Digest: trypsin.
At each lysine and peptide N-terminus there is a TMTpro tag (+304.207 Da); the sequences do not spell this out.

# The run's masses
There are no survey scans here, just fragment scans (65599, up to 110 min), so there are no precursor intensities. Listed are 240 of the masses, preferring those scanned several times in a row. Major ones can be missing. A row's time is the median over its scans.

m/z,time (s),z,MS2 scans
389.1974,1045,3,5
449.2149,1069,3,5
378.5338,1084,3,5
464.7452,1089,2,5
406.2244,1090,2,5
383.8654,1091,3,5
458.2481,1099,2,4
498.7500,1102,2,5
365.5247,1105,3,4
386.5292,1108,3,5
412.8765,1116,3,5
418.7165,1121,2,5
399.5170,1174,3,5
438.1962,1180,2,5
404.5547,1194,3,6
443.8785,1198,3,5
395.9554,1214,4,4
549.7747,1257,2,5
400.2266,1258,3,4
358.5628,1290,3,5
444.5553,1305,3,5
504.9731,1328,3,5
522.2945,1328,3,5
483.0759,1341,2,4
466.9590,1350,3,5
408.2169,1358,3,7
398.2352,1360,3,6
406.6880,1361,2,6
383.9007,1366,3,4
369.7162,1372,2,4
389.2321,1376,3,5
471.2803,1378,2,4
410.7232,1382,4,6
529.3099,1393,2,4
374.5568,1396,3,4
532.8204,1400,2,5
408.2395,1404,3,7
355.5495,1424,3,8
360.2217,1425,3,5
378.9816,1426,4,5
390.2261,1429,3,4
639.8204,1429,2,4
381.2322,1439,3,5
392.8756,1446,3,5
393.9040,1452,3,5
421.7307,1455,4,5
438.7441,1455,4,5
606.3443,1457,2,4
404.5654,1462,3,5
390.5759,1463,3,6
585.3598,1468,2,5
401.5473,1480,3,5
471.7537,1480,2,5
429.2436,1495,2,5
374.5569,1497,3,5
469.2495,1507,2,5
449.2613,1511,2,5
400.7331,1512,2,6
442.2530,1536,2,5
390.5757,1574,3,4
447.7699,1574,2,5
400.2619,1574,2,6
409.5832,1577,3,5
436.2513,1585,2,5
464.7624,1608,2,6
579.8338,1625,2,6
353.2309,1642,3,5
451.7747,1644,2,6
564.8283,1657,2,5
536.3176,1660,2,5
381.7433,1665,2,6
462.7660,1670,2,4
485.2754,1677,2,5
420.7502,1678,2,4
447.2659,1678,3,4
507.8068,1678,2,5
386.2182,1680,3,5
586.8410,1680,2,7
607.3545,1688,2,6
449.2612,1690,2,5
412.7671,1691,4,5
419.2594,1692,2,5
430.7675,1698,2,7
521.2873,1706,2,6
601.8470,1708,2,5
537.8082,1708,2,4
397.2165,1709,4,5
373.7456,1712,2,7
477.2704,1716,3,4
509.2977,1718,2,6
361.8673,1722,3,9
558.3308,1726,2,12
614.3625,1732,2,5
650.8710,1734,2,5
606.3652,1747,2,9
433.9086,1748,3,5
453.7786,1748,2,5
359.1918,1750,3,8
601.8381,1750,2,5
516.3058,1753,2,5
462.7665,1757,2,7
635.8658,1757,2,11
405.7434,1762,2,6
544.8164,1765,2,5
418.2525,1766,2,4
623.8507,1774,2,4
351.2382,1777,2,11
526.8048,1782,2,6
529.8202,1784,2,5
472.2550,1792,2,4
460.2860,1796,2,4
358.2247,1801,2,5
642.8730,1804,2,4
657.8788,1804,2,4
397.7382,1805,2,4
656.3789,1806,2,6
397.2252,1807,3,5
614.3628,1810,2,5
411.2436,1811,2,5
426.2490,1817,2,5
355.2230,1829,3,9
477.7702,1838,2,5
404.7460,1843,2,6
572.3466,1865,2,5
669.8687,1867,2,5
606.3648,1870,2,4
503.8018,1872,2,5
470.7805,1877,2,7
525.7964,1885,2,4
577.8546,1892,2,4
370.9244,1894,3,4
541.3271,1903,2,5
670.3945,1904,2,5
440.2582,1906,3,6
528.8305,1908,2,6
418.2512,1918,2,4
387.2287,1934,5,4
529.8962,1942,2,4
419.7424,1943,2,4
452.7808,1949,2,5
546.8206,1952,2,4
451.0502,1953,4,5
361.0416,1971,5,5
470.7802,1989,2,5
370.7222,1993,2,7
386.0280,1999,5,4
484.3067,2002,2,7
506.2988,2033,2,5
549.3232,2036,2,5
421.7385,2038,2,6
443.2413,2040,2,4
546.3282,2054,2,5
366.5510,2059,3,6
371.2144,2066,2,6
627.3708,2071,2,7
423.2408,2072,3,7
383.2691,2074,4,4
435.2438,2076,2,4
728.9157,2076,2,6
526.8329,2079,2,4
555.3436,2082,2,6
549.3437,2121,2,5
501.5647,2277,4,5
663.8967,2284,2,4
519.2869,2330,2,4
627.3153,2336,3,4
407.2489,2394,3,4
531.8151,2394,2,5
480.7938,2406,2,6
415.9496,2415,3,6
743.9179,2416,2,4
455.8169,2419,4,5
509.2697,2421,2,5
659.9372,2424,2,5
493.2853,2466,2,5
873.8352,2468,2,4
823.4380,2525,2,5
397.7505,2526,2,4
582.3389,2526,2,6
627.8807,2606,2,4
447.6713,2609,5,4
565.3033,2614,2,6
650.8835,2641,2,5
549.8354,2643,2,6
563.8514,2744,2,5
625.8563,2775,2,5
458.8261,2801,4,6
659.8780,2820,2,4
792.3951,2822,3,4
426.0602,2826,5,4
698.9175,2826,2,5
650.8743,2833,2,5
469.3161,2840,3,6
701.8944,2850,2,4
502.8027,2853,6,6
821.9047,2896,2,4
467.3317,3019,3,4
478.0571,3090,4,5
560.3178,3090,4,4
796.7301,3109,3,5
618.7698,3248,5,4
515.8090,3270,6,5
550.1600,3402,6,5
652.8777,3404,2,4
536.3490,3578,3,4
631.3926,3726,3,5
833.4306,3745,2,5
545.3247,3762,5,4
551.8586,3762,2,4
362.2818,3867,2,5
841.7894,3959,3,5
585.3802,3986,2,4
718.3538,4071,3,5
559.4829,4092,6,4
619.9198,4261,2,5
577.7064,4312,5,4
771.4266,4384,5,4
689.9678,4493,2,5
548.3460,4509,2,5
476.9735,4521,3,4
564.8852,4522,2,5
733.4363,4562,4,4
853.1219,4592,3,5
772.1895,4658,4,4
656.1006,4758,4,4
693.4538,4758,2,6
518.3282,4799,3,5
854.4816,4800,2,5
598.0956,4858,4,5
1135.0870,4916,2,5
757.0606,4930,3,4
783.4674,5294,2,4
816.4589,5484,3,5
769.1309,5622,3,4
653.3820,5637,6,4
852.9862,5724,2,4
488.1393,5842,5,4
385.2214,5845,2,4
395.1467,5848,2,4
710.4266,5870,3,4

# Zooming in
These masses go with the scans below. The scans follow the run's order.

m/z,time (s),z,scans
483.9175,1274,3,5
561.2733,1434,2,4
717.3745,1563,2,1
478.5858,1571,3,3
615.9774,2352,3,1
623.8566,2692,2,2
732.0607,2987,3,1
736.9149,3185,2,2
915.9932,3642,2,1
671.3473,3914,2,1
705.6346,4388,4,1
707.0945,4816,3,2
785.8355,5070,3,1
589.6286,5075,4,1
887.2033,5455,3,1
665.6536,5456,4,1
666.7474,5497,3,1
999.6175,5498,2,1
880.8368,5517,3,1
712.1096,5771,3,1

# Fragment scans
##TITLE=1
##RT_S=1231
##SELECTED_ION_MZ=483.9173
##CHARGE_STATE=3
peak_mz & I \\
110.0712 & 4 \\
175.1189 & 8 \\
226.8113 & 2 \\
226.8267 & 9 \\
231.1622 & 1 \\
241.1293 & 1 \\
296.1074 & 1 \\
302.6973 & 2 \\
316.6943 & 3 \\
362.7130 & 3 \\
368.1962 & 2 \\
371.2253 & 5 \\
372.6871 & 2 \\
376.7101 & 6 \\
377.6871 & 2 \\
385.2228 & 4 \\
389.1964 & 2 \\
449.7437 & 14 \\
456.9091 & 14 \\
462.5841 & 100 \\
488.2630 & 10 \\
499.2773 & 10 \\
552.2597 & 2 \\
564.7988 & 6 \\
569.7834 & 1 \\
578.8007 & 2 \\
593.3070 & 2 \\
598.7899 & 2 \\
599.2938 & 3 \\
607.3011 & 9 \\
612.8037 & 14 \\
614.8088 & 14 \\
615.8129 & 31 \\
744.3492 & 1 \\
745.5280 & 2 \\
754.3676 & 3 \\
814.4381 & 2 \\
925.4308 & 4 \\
What each peak is: 462.5841 (prec-CH4SO^3) | 449.7437 (b5^2) | 488.2630 (y4-CH4SO) | 499.2773 (b6^2) | 175.1189 (y1) | 564.7988 (b7^2) | 376.7101 (b4-NH3^2) | 925.4308 (y8-CH4SO) | 110.0712 (immonium H) | 385.2228 (b4^2) | 754.3676 (y6-CH4SO) | 316.6943 (b3^2) | 389.1964 (y3-CH4SO) | 552.2597 (y4) | 231.1622 (b1^2)
Best hit: RGNHEVMM(ox)R (0.90); or RGNHEVM(ox)MR (0.05)
Same sequence; the site is what is uncertain.

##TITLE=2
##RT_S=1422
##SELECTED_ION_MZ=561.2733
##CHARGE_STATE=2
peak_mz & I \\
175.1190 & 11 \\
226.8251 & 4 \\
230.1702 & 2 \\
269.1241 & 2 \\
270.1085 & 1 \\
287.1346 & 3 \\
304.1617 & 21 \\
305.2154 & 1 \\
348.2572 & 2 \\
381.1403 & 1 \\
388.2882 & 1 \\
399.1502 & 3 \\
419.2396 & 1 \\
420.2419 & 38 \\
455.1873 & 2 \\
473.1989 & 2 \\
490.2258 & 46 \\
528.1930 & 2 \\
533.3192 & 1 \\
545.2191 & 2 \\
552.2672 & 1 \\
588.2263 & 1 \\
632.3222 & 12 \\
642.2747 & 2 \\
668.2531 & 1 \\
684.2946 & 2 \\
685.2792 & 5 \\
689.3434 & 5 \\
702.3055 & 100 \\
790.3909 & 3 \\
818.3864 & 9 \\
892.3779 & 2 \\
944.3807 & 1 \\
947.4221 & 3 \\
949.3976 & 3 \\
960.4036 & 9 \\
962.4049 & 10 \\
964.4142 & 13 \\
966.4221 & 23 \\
What each peak is: 702.3055 (y6) | 490.2258 (y4) | 420.2419 (b1) | 304.1617 (y2) | 632.3222 (b3) | 175.1190 (y1) | 818.3864 (b5) | 689.3434 (b4) | 685.2792 (y6-NH3) | 399.1502 (internal-PDGE) | 790.3909 (a5) | 287.1346 (y2-NH3) | 947.4221 (b6) | 684.2946 (y6-H2O) | 473.1989 (y4-NH3) | 528.1930 (internal-PDGEE) | 305.2154 (tag ion) | 588.2263 (y5-NH3) | 270.1085 (internal-PDG) | 552.2672 (prec-H2O^2)
Best hit: DPDGEER (0.98)

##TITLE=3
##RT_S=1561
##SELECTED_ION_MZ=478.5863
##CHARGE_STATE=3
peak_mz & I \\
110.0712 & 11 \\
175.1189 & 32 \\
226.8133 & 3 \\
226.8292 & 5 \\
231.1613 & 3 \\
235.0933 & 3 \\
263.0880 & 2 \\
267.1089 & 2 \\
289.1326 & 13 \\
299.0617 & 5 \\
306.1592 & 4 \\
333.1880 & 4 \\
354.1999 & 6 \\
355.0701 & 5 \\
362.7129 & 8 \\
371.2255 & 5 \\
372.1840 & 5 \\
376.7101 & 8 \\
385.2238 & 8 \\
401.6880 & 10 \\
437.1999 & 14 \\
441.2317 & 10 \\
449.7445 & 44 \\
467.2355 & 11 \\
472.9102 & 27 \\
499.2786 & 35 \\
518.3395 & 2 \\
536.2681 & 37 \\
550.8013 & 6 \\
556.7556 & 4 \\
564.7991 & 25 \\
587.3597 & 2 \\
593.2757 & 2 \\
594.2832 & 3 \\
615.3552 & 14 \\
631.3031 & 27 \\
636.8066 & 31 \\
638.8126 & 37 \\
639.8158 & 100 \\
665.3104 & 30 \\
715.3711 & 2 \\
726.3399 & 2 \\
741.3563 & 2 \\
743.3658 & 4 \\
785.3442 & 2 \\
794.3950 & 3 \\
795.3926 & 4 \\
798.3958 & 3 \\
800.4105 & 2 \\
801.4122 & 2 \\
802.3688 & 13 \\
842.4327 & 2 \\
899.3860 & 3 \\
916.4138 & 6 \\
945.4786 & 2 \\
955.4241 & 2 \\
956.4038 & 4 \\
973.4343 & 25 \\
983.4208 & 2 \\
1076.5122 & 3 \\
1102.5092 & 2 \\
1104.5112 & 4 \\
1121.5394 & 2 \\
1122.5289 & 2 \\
Against scan 1, the neutral mass is about 15.99 Da lighter. The peaks in common include scan 1's b1^2, b4^2, b5^2, b6^2, b7^2 and y1. Shifted by that mass: that scan's y4 to 536.2681.
What each peak is: 449.7445 (b5^2) | 536.2681 (y4) | 499.2786 (b6^2) | 175.1189 (y1) | 665.3104 (y5) | 472.9102 (prec-NH3^3) | 973.4343 (y8) | 564.7991 (b7^2) | 615.3552 (b3-NH3) | 437.1999 (y3) | 289.1326 (y2-NH3) | 802.3688 (y6) | 110.0712 (immonium H) | 401.6880 (y6^2) | 441.2317 (b5-NH3^2) | 385.2238 (b4^2) | 376.7101 (b4-NH3^2) | 916.4138 (y7) | 306.1592 (y2) | 956.4038 (y8-NH3) | 899.3860 (y7-NH3) | 231.1613 (b1^2) | 235.0933 (internal-MM-CO) | 263.0880 (internal-MM) | 955.4241 (y8-H2O) | 518.3395 (b2) | 267.1089 (internal-HE) | 785.3442 (y6-NH3)
Best hit: RGNHEVMMR (0.99)

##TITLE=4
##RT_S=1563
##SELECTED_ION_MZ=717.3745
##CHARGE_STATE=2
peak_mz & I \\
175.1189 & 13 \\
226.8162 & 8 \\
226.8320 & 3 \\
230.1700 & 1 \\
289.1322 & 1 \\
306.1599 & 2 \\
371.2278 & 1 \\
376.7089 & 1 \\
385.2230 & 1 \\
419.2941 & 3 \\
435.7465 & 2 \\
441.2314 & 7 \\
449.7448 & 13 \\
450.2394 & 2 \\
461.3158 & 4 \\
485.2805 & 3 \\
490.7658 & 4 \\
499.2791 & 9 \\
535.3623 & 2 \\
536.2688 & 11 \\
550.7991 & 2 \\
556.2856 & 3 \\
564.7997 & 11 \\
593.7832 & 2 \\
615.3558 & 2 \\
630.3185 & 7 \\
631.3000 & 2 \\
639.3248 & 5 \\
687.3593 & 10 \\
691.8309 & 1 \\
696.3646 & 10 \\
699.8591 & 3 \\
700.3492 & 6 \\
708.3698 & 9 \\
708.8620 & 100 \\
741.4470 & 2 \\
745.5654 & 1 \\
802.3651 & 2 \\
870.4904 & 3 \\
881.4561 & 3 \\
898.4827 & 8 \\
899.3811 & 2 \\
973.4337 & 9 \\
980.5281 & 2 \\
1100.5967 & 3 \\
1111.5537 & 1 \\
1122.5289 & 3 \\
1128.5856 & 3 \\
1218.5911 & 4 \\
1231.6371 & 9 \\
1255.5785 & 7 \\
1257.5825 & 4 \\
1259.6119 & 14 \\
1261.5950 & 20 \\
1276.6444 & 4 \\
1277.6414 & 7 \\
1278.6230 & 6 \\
The same neutral mass as scan 3, in a different charge state and at about the same time. Recurring here: that scan's b5^2, b6^2, b7^2, y1, y2, y4, y6 and y8.
What each peak is: 708.8620 (prec-NH3^2) | 175.1189 (y1) | 449.7448 (b5^2) | 564.7997 (b7^2) | 536.2688 (y4) | 499.2791 (b6^2) | 973.4337 (y8) | 708.3698 (prec-H2O^2) | 898.4827 (b5) | 630.3185 (b8^2) | 441.2314 (b5-NH3^2) | 461.3158 (b1) | 490.7658 (b6-NH3^2) | 1100.5967 (a7) | 1128.5856 (b7) | 870.4904 (a5) | 556.2856 (b7-NH3^2) | 881.4561 (b5-NH3) | 899.3811 (y7-NH3) | 306.1599 (y2) | 802.3651 (y6) | 980.5281 (b6-NH3) | 615.3558 (b3-NH3) | 289.1322 (y2-NH3) | 1111.5537 (b7-NH3) | 376.7089 (b4-NH3^2) | 385.2230 (b4^2)
Best hit: RGNHEVMMR (0.99)

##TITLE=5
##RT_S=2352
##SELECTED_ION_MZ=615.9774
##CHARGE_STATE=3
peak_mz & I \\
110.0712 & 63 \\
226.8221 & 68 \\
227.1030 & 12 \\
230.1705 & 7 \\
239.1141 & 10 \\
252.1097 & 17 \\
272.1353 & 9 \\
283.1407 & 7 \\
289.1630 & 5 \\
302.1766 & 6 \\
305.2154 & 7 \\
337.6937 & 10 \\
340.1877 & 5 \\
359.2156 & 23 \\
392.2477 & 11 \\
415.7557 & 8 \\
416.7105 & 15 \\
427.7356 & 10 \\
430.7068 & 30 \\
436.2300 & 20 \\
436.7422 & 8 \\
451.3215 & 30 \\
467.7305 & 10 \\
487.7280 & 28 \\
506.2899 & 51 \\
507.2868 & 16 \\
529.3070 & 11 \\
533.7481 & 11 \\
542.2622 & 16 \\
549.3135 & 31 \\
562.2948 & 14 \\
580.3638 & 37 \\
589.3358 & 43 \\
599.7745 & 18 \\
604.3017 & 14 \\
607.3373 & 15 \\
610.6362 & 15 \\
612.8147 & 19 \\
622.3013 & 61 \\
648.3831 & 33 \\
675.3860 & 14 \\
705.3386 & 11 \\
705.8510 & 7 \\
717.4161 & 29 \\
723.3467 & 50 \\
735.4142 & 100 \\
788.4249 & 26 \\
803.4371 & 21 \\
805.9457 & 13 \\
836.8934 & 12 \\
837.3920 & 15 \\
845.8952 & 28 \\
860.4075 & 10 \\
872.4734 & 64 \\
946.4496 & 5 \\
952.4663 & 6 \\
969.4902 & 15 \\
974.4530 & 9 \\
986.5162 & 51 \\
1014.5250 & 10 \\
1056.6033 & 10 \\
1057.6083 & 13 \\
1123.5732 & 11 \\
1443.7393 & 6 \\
What each peak is: 735.4142 (y6) | 872.4734 (y7) | 110.0712 (immonium H) | 622.3013 (b3) | 986.5162 (y8) | 723.3467 (b4) | 648.3831 (y5) | 549.3135 (y4) | 430.7068 (b5^2) | 487.7280 (b6^2) | 436.2300 (y3) | 612.8147 (y10^2) | 599.7745 (b8^2) | 252.1097 (internal-HN) | 969.4902 (y8-NH3) | 562.2948 (y9^2) | 1123.5732 (y9) | 705.3386 (b4-H2O) | 392.2477 (b1) | 860.4075 (b5) | 427.7356 (y7-H2O^2) | 239.1141 (internal-TH) | 974.4530 (b6) | 272.1353 (y2-NH3) | 436.7422 (y7^2) | 305.2154 (tag ion) | 705.8510 (b10^2) | 289.1630 (y2) | 946.4496 (a6)
Best hit: SDDTHNHSVLFNR (0.99)

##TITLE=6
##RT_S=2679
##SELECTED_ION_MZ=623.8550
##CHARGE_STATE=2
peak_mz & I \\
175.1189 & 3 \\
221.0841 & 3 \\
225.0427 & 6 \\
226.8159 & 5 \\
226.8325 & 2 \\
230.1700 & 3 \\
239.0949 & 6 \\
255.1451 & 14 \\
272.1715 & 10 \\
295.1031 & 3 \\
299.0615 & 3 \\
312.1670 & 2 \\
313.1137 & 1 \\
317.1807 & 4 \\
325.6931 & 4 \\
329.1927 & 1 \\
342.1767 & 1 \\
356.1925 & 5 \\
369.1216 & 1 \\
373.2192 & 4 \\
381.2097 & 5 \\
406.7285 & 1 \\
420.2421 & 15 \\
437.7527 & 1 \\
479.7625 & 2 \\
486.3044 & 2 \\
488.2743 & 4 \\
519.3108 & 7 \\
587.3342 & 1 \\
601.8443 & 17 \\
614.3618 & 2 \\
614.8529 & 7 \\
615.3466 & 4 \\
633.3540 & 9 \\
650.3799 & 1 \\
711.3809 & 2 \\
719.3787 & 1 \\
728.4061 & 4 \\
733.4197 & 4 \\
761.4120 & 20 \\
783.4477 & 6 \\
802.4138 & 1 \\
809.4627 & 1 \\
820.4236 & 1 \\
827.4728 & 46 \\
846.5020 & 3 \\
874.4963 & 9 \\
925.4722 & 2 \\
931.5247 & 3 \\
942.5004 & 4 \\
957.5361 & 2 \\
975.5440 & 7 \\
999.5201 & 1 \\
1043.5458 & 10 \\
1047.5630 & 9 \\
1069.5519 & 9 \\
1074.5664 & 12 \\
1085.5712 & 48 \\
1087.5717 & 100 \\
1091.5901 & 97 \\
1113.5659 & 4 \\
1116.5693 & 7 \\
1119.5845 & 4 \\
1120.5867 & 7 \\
What each peak is: 827.4728 (y7) | 761.4120 (b4) | 420.2421 (b1) | 255.1451 (y2-NH3) | 272.1715 (y2) | 633.3540 (b3) | 874.4963 (b5) | 975.5440 (b6) | 614.8529 (prec-H2O^2) | 519.3108 (b2) | 356.1925 (y3-NH3) | 615.3466 (prec-NH3^2) | 373.2192 (y3) | 728.4061 (y6) | 733.4197 (a4) | 175.1189 (y1) | 846.5020 (a5) | 486.3044 (y4) | 614.3618 (y5) | 957.5361 (b6-H2O) | 711.3809 (y6-NH3) | 342.1767 (internal-VNQ) | 809.4627 (y7-H2O)
Best hit: DVNQLTPR (0.99)

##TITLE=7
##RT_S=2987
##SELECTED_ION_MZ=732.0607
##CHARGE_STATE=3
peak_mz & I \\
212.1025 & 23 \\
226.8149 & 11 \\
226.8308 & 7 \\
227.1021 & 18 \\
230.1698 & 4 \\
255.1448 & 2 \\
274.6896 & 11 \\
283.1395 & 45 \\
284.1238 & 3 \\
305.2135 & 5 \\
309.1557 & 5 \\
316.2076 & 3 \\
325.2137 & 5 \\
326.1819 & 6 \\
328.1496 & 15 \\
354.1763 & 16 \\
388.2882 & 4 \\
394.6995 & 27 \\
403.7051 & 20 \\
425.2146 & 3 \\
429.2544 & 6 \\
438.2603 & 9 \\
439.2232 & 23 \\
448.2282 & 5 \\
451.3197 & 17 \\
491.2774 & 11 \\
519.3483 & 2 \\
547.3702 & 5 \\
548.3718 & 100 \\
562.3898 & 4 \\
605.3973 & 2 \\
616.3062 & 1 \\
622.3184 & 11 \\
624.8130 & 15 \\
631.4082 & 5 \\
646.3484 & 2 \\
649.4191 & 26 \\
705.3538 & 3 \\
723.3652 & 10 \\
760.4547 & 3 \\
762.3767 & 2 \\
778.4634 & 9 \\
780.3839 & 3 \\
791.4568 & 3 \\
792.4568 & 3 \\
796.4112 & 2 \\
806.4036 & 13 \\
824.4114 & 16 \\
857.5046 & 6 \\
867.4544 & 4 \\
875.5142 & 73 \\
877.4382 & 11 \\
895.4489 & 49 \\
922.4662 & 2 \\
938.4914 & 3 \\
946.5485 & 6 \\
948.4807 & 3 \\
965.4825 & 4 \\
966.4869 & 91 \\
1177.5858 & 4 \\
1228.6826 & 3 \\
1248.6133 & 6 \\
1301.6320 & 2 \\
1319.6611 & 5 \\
What each peak is: 548.3718 (y2) | 966.4869 (b7) | 875.5142 (y5) | 895.4489 (b6) | 283.1395 (internal-APN) | 649.4191 (y3) | 212.1025 (internal-PN) | 227.1021 (internal-PE) | 451.3197 (y1) | 354.1763 (internal-AAPN) | 824.4114 (b5) | 328.1496 (internal-PET) | 806.4036 (b5-H2O) | 622.3184 (b3) | 491.2774 (b2) | 877.4382 (b6-H2O) | 274.6896 (y2^2) | 723.3652 (b4) | 438.2603 (y5^2) | 778.4634 (y4) | 946.5485 (y6) | 1248.6133 (b10) | 429.2544 (y5-H2O^2) | 857.5046 (y5-H2O) | 631.4082 (y3-H2O) | 305.2135 (tag ion) | 1319.6611 (b11) | 325.2137 (y3^2) | 867.4544 (a6) | 1177.5858 (b9) | 705.3538 (b4-H2O) | 316.2076 (y3-H2O^2) | 948.4807 (b7-H2O) | 1228.6826 (y9) | 760.4547 (y4-H2O) | 938.4914 (a7)
Best hit: GEMTTAAPNAAPETPK (0.99)

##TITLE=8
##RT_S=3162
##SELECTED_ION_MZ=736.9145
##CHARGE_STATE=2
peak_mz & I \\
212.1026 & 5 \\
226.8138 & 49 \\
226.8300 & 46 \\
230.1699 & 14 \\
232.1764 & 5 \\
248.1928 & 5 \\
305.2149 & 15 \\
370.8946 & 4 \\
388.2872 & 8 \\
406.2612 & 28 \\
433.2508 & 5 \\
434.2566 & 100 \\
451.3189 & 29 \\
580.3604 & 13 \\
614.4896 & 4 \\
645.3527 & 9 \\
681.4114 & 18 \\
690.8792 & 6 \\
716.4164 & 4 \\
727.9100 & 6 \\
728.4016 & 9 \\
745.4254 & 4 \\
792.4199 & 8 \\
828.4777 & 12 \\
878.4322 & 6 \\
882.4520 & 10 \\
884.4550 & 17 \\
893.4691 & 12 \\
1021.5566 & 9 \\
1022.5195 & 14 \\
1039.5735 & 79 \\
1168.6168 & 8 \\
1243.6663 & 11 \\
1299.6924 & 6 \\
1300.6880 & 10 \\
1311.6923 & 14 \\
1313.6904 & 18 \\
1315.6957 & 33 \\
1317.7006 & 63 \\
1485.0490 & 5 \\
What each peak is: 434.2566 (b1) | 1039.5735 (y6) | 451.3189 (y1) | 406.2612 (a1) | 681.4114 (y3) | 305.2149 (tag ion) | 1022.5195 (b6) | 580.3604 (y2) | 828.4777 (y4) | 893.4691 (b5) | 645.3527 (b3) | 728.4016 (prec-NH3^2) | 1021.5566 (y6-H2O) | 792.4199 (b4) | 727.9100 (prec-H2O^2) | 212.1026 (internal-PN)
Best hit: Q(deam)PNFTEK (0.99)

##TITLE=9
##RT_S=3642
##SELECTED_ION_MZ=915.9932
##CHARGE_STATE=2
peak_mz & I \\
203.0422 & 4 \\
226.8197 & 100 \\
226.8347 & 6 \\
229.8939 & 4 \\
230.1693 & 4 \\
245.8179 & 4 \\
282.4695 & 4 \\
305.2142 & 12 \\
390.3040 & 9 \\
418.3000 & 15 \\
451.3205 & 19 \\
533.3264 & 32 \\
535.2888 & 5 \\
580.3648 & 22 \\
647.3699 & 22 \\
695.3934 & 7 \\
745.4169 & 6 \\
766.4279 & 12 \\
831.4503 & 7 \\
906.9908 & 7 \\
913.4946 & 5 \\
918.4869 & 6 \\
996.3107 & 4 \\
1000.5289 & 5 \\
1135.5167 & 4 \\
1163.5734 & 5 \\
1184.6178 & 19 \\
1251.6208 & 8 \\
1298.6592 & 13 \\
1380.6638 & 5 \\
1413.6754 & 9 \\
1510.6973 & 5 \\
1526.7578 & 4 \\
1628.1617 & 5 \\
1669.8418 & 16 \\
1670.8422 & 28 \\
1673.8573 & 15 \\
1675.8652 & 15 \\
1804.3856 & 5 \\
What each peak is: 533.3264 (b2) | 580.3648 (y2) | 647.3699 (b3) | 1184.6178 (y8) | 451.3205 (y1) | 418.3000 (b1) | 1298.6592 (y9) | 766.4279 (y4) | 305.2142 (tag ion) | 1413.6754 (y10) | 390.3040 (a1) | 1251.6208 (b9) | 831.4503 (b5) | 906.9908 (prec-H2O^2) | 695.3934 (y3) | 918.4869 (b6) | 1380.6638 (b10) | 1000.5289 (y6) | 913.4946 (y5)
Best hit: IDNPSSFADEK (0.99)

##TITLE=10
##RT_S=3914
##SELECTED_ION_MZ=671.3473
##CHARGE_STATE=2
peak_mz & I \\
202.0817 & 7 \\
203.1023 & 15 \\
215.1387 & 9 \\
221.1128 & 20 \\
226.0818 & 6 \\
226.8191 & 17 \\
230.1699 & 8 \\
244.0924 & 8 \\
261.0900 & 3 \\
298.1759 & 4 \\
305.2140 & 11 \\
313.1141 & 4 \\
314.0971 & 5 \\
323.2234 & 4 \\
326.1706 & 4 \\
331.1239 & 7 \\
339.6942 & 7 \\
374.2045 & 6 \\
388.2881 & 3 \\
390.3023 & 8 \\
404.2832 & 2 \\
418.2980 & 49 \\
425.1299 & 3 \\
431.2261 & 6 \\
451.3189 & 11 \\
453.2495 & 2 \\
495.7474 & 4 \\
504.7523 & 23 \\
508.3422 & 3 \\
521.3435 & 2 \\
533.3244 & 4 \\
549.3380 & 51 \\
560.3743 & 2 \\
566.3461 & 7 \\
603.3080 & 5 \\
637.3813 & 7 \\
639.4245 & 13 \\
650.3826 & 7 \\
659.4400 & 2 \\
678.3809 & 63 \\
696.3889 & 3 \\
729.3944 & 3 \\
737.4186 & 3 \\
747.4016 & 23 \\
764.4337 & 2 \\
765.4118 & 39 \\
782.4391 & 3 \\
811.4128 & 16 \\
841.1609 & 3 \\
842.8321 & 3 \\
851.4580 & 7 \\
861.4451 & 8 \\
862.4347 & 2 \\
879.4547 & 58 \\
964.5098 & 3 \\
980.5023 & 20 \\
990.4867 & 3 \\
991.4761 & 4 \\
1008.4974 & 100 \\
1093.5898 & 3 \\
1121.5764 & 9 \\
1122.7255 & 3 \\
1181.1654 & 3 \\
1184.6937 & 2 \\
What each peak is: 1008.4974 (b6) | 678.3809 (b3) | 879.4547 (b5) | 549.3380 (b2) | 418.2980 (b1) | 765.4118 (b4) | 747.4016 (b4-H2O) | 980.5023 (a6) | 221.1128 (y2) | 203.1023 (y2-H2O) | 305.2140 (tag ion) | 1121.5764 (b7) | 215.1387 (internal-LT) | 390.3023 (a1) | 861.4451 (b5-H2O) | 244.0924 (internal-NE) | 202.0817 (internal-SN) | 650.3826 (a3) | 331.1239 (internal-ESN) | 851.4580 (a5) | 226.0818 (internal-NE-H2O) | 313.1141 (internal-ESN-H2O) | 991.4761 (b6-NH3) | 1093.5898 (a7) | 990.4867 (b6-H2O) | 261.0900 (internal-ME) | 737.4186 (a4) | 862.4347 (b5-NH3) | 521.3435 (a2)
Best hit: LMESNELTT (0.95)

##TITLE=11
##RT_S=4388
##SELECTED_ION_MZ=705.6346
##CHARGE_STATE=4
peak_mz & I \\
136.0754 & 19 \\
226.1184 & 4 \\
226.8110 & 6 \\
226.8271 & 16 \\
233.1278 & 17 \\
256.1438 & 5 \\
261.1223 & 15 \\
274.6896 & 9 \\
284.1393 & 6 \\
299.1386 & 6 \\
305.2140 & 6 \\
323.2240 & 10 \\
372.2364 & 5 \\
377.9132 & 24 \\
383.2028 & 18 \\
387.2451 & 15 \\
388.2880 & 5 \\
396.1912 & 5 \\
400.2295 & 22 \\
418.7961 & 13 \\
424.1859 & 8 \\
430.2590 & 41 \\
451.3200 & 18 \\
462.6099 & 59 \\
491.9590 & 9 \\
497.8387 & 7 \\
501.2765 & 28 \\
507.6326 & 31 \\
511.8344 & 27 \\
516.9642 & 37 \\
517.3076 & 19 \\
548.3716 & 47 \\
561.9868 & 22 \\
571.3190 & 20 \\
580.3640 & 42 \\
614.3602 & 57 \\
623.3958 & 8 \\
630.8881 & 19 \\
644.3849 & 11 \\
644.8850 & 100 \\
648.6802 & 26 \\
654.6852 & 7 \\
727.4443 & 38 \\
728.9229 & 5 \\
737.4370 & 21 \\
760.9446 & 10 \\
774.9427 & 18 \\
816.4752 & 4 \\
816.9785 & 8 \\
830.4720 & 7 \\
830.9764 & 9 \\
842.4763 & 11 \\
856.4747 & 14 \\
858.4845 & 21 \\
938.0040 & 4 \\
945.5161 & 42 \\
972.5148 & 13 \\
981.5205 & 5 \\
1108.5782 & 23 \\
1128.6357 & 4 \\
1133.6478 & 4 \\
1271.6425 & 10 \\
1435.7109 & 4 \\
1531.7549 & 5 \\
What each peak is: 644.8850 (b5^2) | 462.6099 (b6^3) | 614.3602 (y5) | 580.3640 (b4^2) | 945.5161 (y8) | 430.2590 (b5^3) | 727.4443 (y6) | 516.9642 (b7^3) | 501.2765 (y4) | 511.8344 (b3^2) | 1108.5782 (y9) | 400.2295 (y3) | 858.4845 (y7) | 571.3190 (b8^3) | 136.0754 (immonium Y) | 774.9427 (b7^2) | 383.2028 (y3-NH3) | 233.1278 (internal-PY-CO) | 387.2451 (b4^3) | 261.1223 (internal-PY) | 856.4747 (b8^2) | 418.7961 (b2^2) | 972.5148 (b10-H2O^2) | 1271.6425 (y10) | 424.1859 (internal-PYY) | 654.6852 (b10^3) | 305.2140 (tag ion) | 981.5205 (b10^2) | 1531.7549 (y12) | 226.1184 (internal-PQ) | 938.0040 (b9^2)
Best hit: KVWHEPYYYSMIITPQR (0.99)

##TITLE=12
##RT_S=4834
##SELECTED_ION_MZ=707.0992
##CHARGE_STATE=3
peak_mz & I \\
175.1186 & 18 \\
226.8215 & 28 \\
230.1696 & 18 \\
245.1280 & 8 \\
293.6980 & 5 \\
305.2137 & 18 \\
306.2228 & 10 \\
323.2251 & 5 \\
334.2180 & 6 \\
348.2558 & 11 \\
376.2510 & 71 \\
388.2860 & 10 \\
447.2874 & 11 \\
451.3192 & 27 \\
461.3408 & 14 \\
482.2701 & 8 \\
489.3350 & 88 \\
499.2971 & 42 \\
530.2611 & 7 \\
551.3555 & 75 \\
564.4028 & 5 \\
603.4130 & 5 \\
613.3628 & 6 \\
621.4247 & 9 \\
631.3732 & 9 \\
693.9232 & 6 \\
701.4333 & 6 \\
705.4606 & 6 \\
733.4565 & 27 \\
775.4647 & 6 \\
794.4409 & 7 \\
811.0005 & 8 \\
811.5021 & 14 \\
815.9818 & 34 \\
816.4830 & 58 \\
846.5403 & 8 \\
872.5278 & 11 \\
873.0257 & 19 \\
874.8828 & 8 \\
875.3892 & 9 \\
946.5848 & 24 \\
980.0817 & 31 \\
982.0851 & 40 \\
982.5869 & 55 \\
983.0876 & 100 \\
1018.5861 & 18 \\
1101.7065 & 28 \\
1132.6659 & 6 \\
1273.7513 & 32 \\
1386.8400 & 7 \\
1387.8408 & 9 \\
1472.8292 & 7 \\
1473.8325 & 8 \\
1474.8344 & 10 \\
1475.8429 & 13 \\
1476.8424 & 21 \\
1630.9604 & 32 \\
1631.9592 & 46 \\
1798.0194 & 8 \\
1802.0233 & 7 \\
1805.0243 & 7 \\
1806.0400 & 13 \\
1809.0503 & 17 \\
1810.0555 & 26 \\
What each peak is: 489.3350 (b2) | 551.3555 (y7^2) | 376.2510 (b1) | 816.4830 (y12^2 isotope) | 1631.9592 (y12 isotope) | 499.2971 (y4) | 815.9818 (y12^2) | 1630.9604 (y12) | 1273.7513 (y9) | 1101.7065 (y7) | 733.4565 (b4) | 873.0257 (y13^2 isotope) | 305.2137 (tag ion) | 175.1186 (y1) | 1018.5861 (b7) | 811.5021 (b10^2 isotope) | 461.3408 (a2) | 348.2558 (a1) | 872.5278 (y13^2) | 1387.8408 (y10 isotope) | 846.5403 (b5) | 482.2701 (y4-NH3) | 245.1280 (internal-PF) | 811.0005 (b10^2) | 530.2611 (internal-PFIGD) | 1386.8400 (y10) | 705.4606 (a4) | 693.9232 (y10^2) | 603.4130 (internal-GLK)
Best hit: ALPFIGDGLKPVQR (0.99)

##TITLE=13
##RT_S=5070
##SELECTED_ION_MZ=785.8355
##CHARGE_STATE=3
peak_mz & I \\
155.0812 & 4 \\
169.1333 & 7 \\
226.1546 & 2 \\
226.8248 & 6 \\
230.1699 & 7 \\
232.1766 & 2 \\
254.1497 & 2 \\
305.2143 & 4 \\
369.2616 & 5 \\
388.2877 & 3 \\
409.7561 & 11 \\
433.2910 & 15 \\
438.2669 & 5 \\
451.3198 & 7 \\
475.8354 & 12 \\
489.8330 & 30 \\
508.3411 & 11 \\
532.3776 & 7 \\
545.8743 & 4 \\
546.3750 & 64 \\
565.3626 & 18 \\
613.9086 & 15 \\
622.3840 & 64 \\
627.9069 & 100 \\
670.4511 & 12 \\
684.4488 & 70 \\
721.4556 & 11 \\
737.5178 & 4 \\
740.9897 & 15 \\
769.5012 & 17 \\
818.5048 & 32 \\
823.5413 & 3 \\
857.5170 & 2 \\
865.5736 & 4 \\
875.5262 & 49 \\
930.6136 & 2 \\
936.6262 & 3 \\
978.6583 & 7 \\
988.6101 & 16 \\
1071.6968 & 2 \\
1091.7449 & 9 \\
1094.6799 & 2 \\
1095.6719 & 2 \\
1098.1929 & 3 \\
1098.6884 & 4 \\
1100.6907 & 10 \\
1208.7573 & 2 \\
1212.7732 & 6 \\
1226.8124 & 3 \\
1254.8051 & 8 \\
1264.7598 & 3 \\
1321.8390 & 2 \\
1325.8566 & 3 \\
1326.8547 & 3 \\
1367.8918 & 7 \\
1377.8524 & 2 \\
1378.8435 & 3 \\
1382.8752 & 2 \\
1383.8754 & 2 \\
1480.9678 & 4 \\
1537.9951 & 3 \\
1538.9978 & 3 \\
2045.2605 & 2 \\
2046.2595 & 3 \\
What each peak is: 627.9069 (b5^2) | 684.4488 (b6^2) | 622.3840 (y4) | 546.3750 (b4^2) | 875.5262 (y7) | 818.5048 (y6) | 489.8330 (b3^2) | 565.3626 (y3) | 769.5012 (b8^2) | 988.6101 (y8) | 740.9897 (b7^2) | 433.2910 (b2^2) | 409.7561 (y6^2) | 721.4556 (y5) | 508.3411 (y2) | 1091.7449 (b4) | 1254.8051 (b5) | 451.3198 (y1) | 1367.8918 (b6) | 978.6583 (b3) | 438.2669 (y7^2) | 369.2616 (b1^2) | 865.5736 (b2) | 155.0812 (internal-GP) | 737.5178 (b1) | 1480.9678 (b7) | 305.2143 (tag ion) | 1538.9978 (b8 isotope) | 1264.7598 (y10) | 1537.9951 (b8) | 1226.8124 (a5) | 254.1497 (internal-GPV) | 1377.8524 (y11)
Best hit: KQILYLLGPVGGGK (0.99)

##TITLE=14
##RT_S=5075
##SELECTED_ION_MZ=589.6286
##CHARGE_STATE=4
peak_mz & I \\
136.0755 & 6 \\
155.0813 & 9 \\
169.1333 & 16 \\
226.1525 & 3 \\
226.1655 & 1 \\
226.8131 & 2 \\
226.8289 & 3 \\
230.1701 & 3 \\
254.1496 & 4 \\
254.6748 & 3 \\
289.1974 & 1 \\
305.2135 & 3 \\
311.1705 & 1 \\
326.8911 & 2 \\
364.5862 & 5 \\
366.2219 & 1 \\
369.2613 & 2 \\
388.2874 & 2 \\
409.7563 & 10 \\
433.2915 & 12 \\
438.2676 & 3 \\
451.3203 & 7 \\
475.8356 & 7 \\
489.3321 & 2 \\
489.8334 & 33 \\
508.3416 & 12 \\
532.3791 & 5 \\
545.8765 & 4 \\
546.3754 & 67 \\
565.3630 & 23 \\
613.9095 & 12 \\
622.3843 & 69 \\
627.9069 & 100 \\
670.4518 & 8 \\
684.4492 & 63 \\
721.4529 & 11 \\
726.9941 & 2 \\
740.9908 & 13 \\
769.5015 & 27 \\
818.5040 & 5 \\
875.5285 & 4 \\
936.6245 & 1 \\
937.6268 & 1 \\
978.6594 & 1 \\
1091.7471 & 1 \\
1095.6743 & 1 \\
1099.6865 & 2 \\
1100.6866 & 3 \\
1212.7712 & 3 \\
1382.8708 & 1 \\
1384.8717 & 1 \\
Same neutral mass as scan 13, at another charge and at about the same time. The peaks in common include scan 13's y2, y3, y4, y5, y6, y6^2, y7 and y7^2.
What each peak is: 627.9069 (b5^2) | 622.3843 (y4) | 546.3754 (b4^2) | 684.4492 (b6^2) | 489.8334 (b3^2) | 769.5015 (b8^2) | 565.3630 (y3) | 740.9908 (b7^2) | 433.2915 (b2^2) | 508.3416 (y2) | 721.4529 (y5) | 409.7563 (y6^2) | 155.0813 (internal-GP) | 451.3203 (y1) | 136.0755 (immonium Y) | 818.5040 (y6) | 875.5285 (y7) | 254.1496 (internal-GPV) | 438.2676 (y7^2) | 254.6748 (y2^2) | 305.2135 (tag ion) | 369.2613 (b1^2) | 311.1705 (internal-GPVG) | 1091.7471 (b4) | 978.6594 (b3) | 226.1655 (y1^2)
Best hit: KQILYLLGPVGGGK (0.99)

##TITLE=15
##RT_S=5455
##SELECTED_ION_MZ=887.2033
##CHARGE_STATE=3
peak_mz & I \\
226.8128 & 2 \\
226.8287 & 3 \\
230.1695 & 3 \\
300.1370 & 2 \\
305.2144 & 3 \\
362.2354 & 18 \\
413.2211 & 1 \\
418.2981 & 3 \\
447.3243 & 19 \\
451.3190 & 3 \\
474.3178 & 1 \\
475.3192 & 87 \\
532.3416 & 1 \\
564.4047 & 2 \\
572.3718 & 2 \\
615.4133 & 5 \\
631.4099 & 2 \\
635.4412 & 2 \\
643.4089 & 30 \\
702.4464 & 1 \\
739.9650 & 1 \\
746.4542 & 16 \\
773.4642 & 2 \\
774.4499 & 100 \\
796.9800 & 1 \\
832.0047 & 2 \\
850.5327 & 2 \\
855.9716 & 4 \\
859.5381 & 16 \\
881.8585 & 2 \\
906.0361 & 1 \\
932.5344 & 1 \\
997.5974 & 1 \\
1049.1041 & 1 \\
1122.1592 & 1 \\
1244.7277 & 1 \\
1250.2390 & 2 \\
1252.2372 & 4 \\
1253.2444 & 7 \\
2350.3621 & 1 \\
What each peak is: 451.3190 (y1) | 305.2144 (tag ion) | 418.2981 (b1) | 564.4047 (y2) | 635.4412 (y3) | 832.0047 (b10^2) | 850.5327 (y5) | 631.4099 (b3) | 997.5974 (y6) | 532.3416 (b2) | 702.4464 (b4) | 932.5344 (b6)
Best hit: INVATELKNAFSQALK (0.90)

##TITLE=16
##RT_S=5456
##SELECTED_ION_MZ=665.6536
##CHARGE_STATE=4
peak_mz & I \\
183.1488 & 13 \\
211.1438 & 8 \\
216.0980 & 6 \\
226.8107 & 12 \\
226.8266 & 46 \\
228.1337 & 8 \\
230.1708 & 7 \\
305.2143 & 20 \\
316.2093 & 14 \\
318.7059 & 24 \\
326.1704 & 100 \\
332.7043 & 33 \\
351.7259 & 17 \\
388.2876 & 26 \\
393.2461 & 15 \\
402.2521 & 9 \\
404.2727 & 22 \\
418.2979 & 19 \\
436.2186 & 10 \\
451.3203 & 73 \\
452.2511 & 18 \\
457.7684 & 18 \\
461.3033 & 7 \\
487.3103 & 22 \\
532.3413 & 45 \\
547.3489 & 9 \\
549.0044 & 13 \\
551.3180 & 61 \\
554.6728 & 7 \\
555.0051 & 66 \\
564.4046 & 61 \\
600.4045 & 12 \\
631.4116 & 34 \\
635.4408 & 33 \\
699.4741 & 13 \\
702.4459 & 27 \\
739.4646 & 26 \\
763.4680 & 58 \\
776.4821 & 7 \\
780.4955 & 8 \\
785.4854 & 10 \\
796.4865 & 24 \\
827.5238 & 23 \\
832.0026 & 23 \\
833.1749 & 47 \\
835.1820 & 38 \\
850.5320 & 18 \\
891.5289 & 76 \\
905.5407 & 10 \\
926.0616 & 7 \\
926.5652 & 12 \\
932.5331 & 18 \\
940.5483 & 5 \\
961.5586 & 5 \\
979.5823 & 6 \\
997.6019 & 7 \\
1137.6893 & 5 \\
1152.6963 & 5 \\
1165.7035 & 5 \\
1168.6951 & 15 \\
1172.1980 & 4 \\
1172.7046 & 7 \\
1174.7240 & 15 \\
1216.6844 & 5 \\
Same neutral mass as scan 15, in a different charge state and at about the same time. Recurring here: scan 15's b4, b6, b10^2, y1, y2, y3, y5 and y6.
What each peak is: 451.3203 (y1) | 564.4046 (y2) | 532.3413 (b2) | 631.4116 (b3) | 635.4408 (y3) | 702.4459 (b4) | 739.4646 (b8^2) | 796.4865 (b9^2) | 832.0026 (b10^2) | 305.2143 (tag ion) | 418.2979 (b1) | 932.5331 (b6) | 850.5320 (y5) | 905.5407 (b11^2) | 785.4854 (b5-H2O) | 776.4821 (internal-TELK) | 997.6019 (y6) | 979.5823 (y12^2) | 940.5483 (b12-NH3^2)
Best hit: INVATELKNAFSQALK (0.99)

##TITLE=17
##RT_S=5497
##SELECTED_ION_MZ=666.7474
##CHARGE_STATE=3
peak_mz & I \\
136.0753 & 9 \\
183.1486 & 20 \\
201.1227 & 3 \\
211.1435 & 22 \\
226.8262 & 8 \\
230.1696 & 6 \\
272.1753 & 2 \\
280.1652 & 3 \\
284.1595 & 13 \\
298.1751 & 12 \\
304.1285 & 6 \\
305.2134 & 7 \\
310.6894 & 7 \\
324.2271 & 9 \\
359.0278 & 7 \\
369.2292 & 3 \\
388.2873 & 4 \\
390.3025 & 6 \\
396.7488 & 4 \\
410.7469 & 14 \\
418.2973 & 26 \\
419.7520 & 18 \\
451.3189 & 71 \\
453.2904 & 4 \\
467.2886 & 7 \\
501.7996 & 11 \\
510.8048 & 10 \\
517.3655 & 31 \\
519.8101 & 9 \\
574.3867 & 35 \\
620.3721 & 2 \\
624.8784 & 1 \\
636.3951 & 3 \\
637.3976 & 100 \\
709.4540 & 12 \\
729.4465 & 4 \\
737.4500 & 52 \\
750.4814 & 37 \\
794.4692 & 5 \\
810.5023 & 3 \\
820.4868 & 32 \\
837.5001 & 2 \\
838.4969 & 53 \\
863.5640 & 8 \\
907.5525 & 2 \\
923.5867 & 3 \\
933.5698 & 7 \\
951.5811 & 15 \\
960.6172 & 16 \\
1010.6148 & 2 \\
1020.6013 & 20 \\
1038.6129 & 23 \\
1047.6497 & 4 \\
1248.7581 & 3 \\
What each peak is: 637.3976 (y2) | 451.3189 (y1) | 838.4969 (b5) | 737.4500 (b4) | 750.4814 (y3) | 574.3867 (b3) | 820.4868 (b5-H2O) | 517.3655 (b2) | 418.2973 (b1) | 1038.6129 (b7) | 211.1435 (internal-PL) | 1020.6013 (b7-H2O) | 183.1486 (internal-PL-CO) | 960.6172 (y5) | 951.5811 (b6) | 709.4540 (a4) | 298.1751 (internal-ISP) | 324.2271 (internal-PLL) | 136.0753 (immonium Y) | 863.5640 (y4) | 305.2134 (tag ion) | 933.5698 (b6-H2O) | 310.6894 (y2-NH3^2) | 390.3025 (a1) | 1047.6497 (y6) | 201.1227 (internal-IS) | 810.5023 (a5) | 280.1652 (internal-ISP-H2O) | 1248.7581 (b9) | 923.5867 (a6) | 1010.6148 (a7) | 620.3721 (y2-NH3)
Best hit: LVGYTISPLLWK (0.99)

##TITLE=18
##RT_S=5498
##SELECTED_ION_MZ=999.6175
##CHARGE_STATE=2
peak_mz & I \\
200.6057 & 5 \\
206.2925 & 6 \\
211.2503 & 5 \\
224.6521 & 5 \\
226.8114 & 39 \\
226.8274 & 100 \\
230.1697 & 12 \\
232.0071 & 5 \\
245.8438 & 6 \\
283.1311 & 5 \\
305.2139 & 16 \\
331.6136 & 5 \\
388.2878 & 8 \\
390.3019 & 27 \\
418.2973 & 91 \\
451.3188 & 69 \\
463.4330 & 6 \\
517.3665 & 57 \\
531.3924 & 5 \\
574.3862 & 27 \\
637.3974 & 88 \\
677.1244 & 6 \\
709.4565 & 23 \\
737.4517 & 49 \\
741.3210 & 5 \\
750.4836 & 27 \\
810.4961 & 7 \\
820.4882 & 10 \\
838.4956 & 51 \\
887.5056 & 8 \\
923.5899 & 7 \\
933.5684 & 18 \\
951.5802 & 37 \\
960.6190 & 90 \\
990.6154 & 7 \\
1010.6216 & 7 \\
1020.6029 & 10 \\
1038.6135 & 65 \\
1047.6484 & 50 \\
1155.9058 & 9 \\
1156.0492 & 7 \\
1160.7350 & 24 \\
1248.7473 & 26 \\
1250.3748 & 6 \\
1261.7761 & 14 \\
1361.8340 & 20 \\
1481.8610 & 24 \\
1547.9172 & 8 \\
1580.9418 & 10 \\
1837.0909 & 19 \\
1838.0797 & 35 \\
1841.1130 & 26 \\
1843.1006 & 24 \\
The same neutral mass as scan 17, at another charge and at about the same time. Recurring here: that scan's b6, b7, b9, y1, y2, y3, y5 and y6.
What each peak is: 418.2973 (b1) | 960.6190 (y5) | 637.3974 (y2) | 451.3188 (y1) | 1038.6135 (b7) | 517.3665 (b2) | 838.4956 (b5) | 1047.6484 (y6) | 737.4517 (b4) | 951.5802 (b6) | 574.3862 (b3) | 390.3019 (a1) | 750.4836 (y3) | 1248.7473 (b9) | 1160.7350 (y7) | 1481.8610 (y10) | 709.4565 (a4) | 1361.8340 (b10) | 933.5684 (b6-H2O) | 305.2139 (tag ion) | 1261.7761 (y8) | 1020.6029 (b7-H2O) | 820.4882 (b5-H2O) | 1580.9418 (y11) | 1547.9172 (b11) | 1010.6216 (a7) | 923.5899 (a6) | 990.6154 (prec-H2O^2)
Best hit: LVGYTISPLLWK (0.99)

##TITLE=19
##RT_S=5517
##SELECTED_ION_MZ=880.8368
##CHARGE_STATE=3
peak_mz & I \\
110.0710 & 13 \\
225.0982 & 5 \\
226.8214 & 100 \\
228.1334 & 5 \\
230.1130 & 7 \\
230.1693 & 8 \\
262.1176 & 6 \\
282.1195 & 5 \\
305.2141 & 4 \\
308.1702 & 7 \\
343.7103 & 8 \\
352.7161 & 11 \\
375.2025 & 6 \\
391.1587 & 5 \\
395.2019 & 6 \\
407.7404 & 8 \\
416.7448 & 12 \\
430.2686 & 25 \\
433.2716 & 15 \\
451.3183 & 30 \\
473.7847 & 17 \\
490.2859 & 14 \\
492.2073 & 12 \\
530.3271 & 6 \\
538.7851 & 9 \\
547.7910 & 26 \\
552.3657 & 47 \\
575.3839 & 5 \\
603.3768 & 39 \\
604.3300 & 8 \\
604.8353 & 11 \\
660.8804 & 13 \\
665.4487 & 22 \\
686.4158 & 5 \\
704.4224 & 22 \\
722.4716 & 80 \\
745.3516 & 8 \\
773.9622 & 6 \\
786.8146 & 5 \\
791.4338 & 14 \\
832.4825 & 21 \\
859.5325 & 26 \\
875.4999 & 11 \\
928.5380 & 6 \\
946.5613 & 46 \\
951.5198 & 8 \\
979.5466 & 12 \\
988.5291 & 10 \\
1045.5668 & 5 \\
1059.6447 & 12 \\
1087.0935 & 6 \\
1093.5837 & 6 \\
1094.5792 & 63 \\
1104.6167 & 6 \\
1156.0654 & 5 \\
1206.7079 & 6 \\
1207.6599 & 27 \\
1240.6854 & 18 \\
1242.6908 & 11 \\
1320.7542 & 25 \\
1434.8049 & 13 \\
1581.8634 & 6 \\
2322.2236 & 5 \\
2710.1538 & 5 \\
What each peak is: 722.4716 (y4) | 1094.5792 (b7) | 552.3657 (y2) | 946.5613 (y6) | 603.3768 (b3) | 451.3183 (y1) | 1207.6599 (b8) | 859.5325 (y5) | 430.2686 (y5^2) | 1320.7542 (b9) | 665.4487 (y3) | 704.4224 (b4) | 832.4825 (b5) | 473.7847 (y6^2) | 433.2716 (b1) | 660.8804 (y9^2) | 110.0710 (immonium H) | 979.5466 (b6) | 1059.6447 (y7) | 492.2073 (internal-TQFD) | 988.5291 (b15^2) | 230.1130 (internal-TQ) | 308.1702 (internal-HGI) | 1206.7079 (y8) | 1104.6167 (y17^2) | 1581.8634 (b11) | 262.1176 (internal-NF) | 395.2019 (internal-ISHG) | 530.3271 (y7^2) | 375.2025 (internal-INF) | 773.9622 (y11^2) | 228.1334 (internal-IN) | 575.3839 (a3) | 225.0982 (internal-SH) | 282.1195 (internal-SHG) | 686.4158 (b4-H2O) | 391.1587 (internal-QFD) | 305.2141 (tag ion)
Best hit: QGLTQFDIINFISHGITK (0.99)

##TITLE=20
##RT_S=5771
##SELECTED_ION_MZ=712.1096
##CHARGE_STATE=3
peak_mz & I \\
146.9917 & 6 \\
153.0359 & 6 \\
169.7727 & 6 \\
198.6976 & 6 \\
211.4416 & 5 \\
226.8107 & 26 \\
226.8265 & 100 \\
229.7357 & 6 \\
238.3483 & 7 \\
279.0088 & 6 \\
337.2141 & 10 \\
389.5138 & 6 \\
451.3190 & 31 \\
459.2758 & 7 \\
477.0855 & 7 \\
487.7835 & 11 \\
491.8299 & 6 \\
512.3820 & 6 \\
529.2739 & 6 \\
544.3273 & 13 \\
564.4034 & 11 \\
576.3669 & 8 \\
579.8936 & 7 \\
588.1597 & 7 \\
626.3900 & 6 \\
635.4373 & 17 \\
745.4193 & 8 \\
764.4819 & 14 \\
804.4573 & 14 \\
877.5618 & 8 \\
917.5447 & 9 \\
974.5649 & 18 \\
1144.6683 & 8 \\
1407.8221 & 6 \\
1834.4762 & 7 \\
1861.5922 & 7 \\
What each peak is: 451.3190 (y1) | 974.5649 (b7) | 635.4373 (y3) | 764.4819 (y4) | 804.4573 (b5) | 564.4034 (y2) | 917.5447 (b6) | 1144.6683 (b9) | 877.5618 (y5) | 576.3669 (b3)
Best hit: IGTPMIGLGLLEAIK (0.99)

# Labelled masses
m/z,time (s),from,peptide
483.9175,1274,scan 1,RGNHEVMM(ox)R (site uncertain)
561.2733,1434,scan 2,DPDGEER
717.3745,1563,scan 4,RGNHEVMMR
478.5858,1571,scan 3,RGNHEVMMR
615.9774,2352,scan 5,SDDTHNHSVLFNR
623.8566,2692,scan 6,DVNQLTPR
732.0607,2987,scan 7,GEMTTAAPNAAPETPK
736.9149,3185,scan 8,Q(deam)PNFTEK
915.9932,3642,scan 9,IDNPSSFADEK
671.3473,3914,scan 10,LMESNELTT
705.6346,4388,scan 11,KVWHEPYYYSMIITPQR
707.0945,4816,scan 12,ALPFIGDGLKPVQR
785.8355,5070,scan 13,KQILYLLGPVGGGK
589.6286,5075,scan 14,KQILYLLGPVGGGK
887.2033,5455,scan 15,INVATELKNAFSQALK
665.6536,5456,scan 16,INVATELKNAFSQALK
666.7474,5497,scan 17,LVGYTISPLLWK
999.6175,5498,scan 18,LVGYTISPLLWK
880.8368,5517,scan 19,QGLTQFDIINFISHGITK
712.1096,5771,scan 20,IGTPMIGLGLLEAIK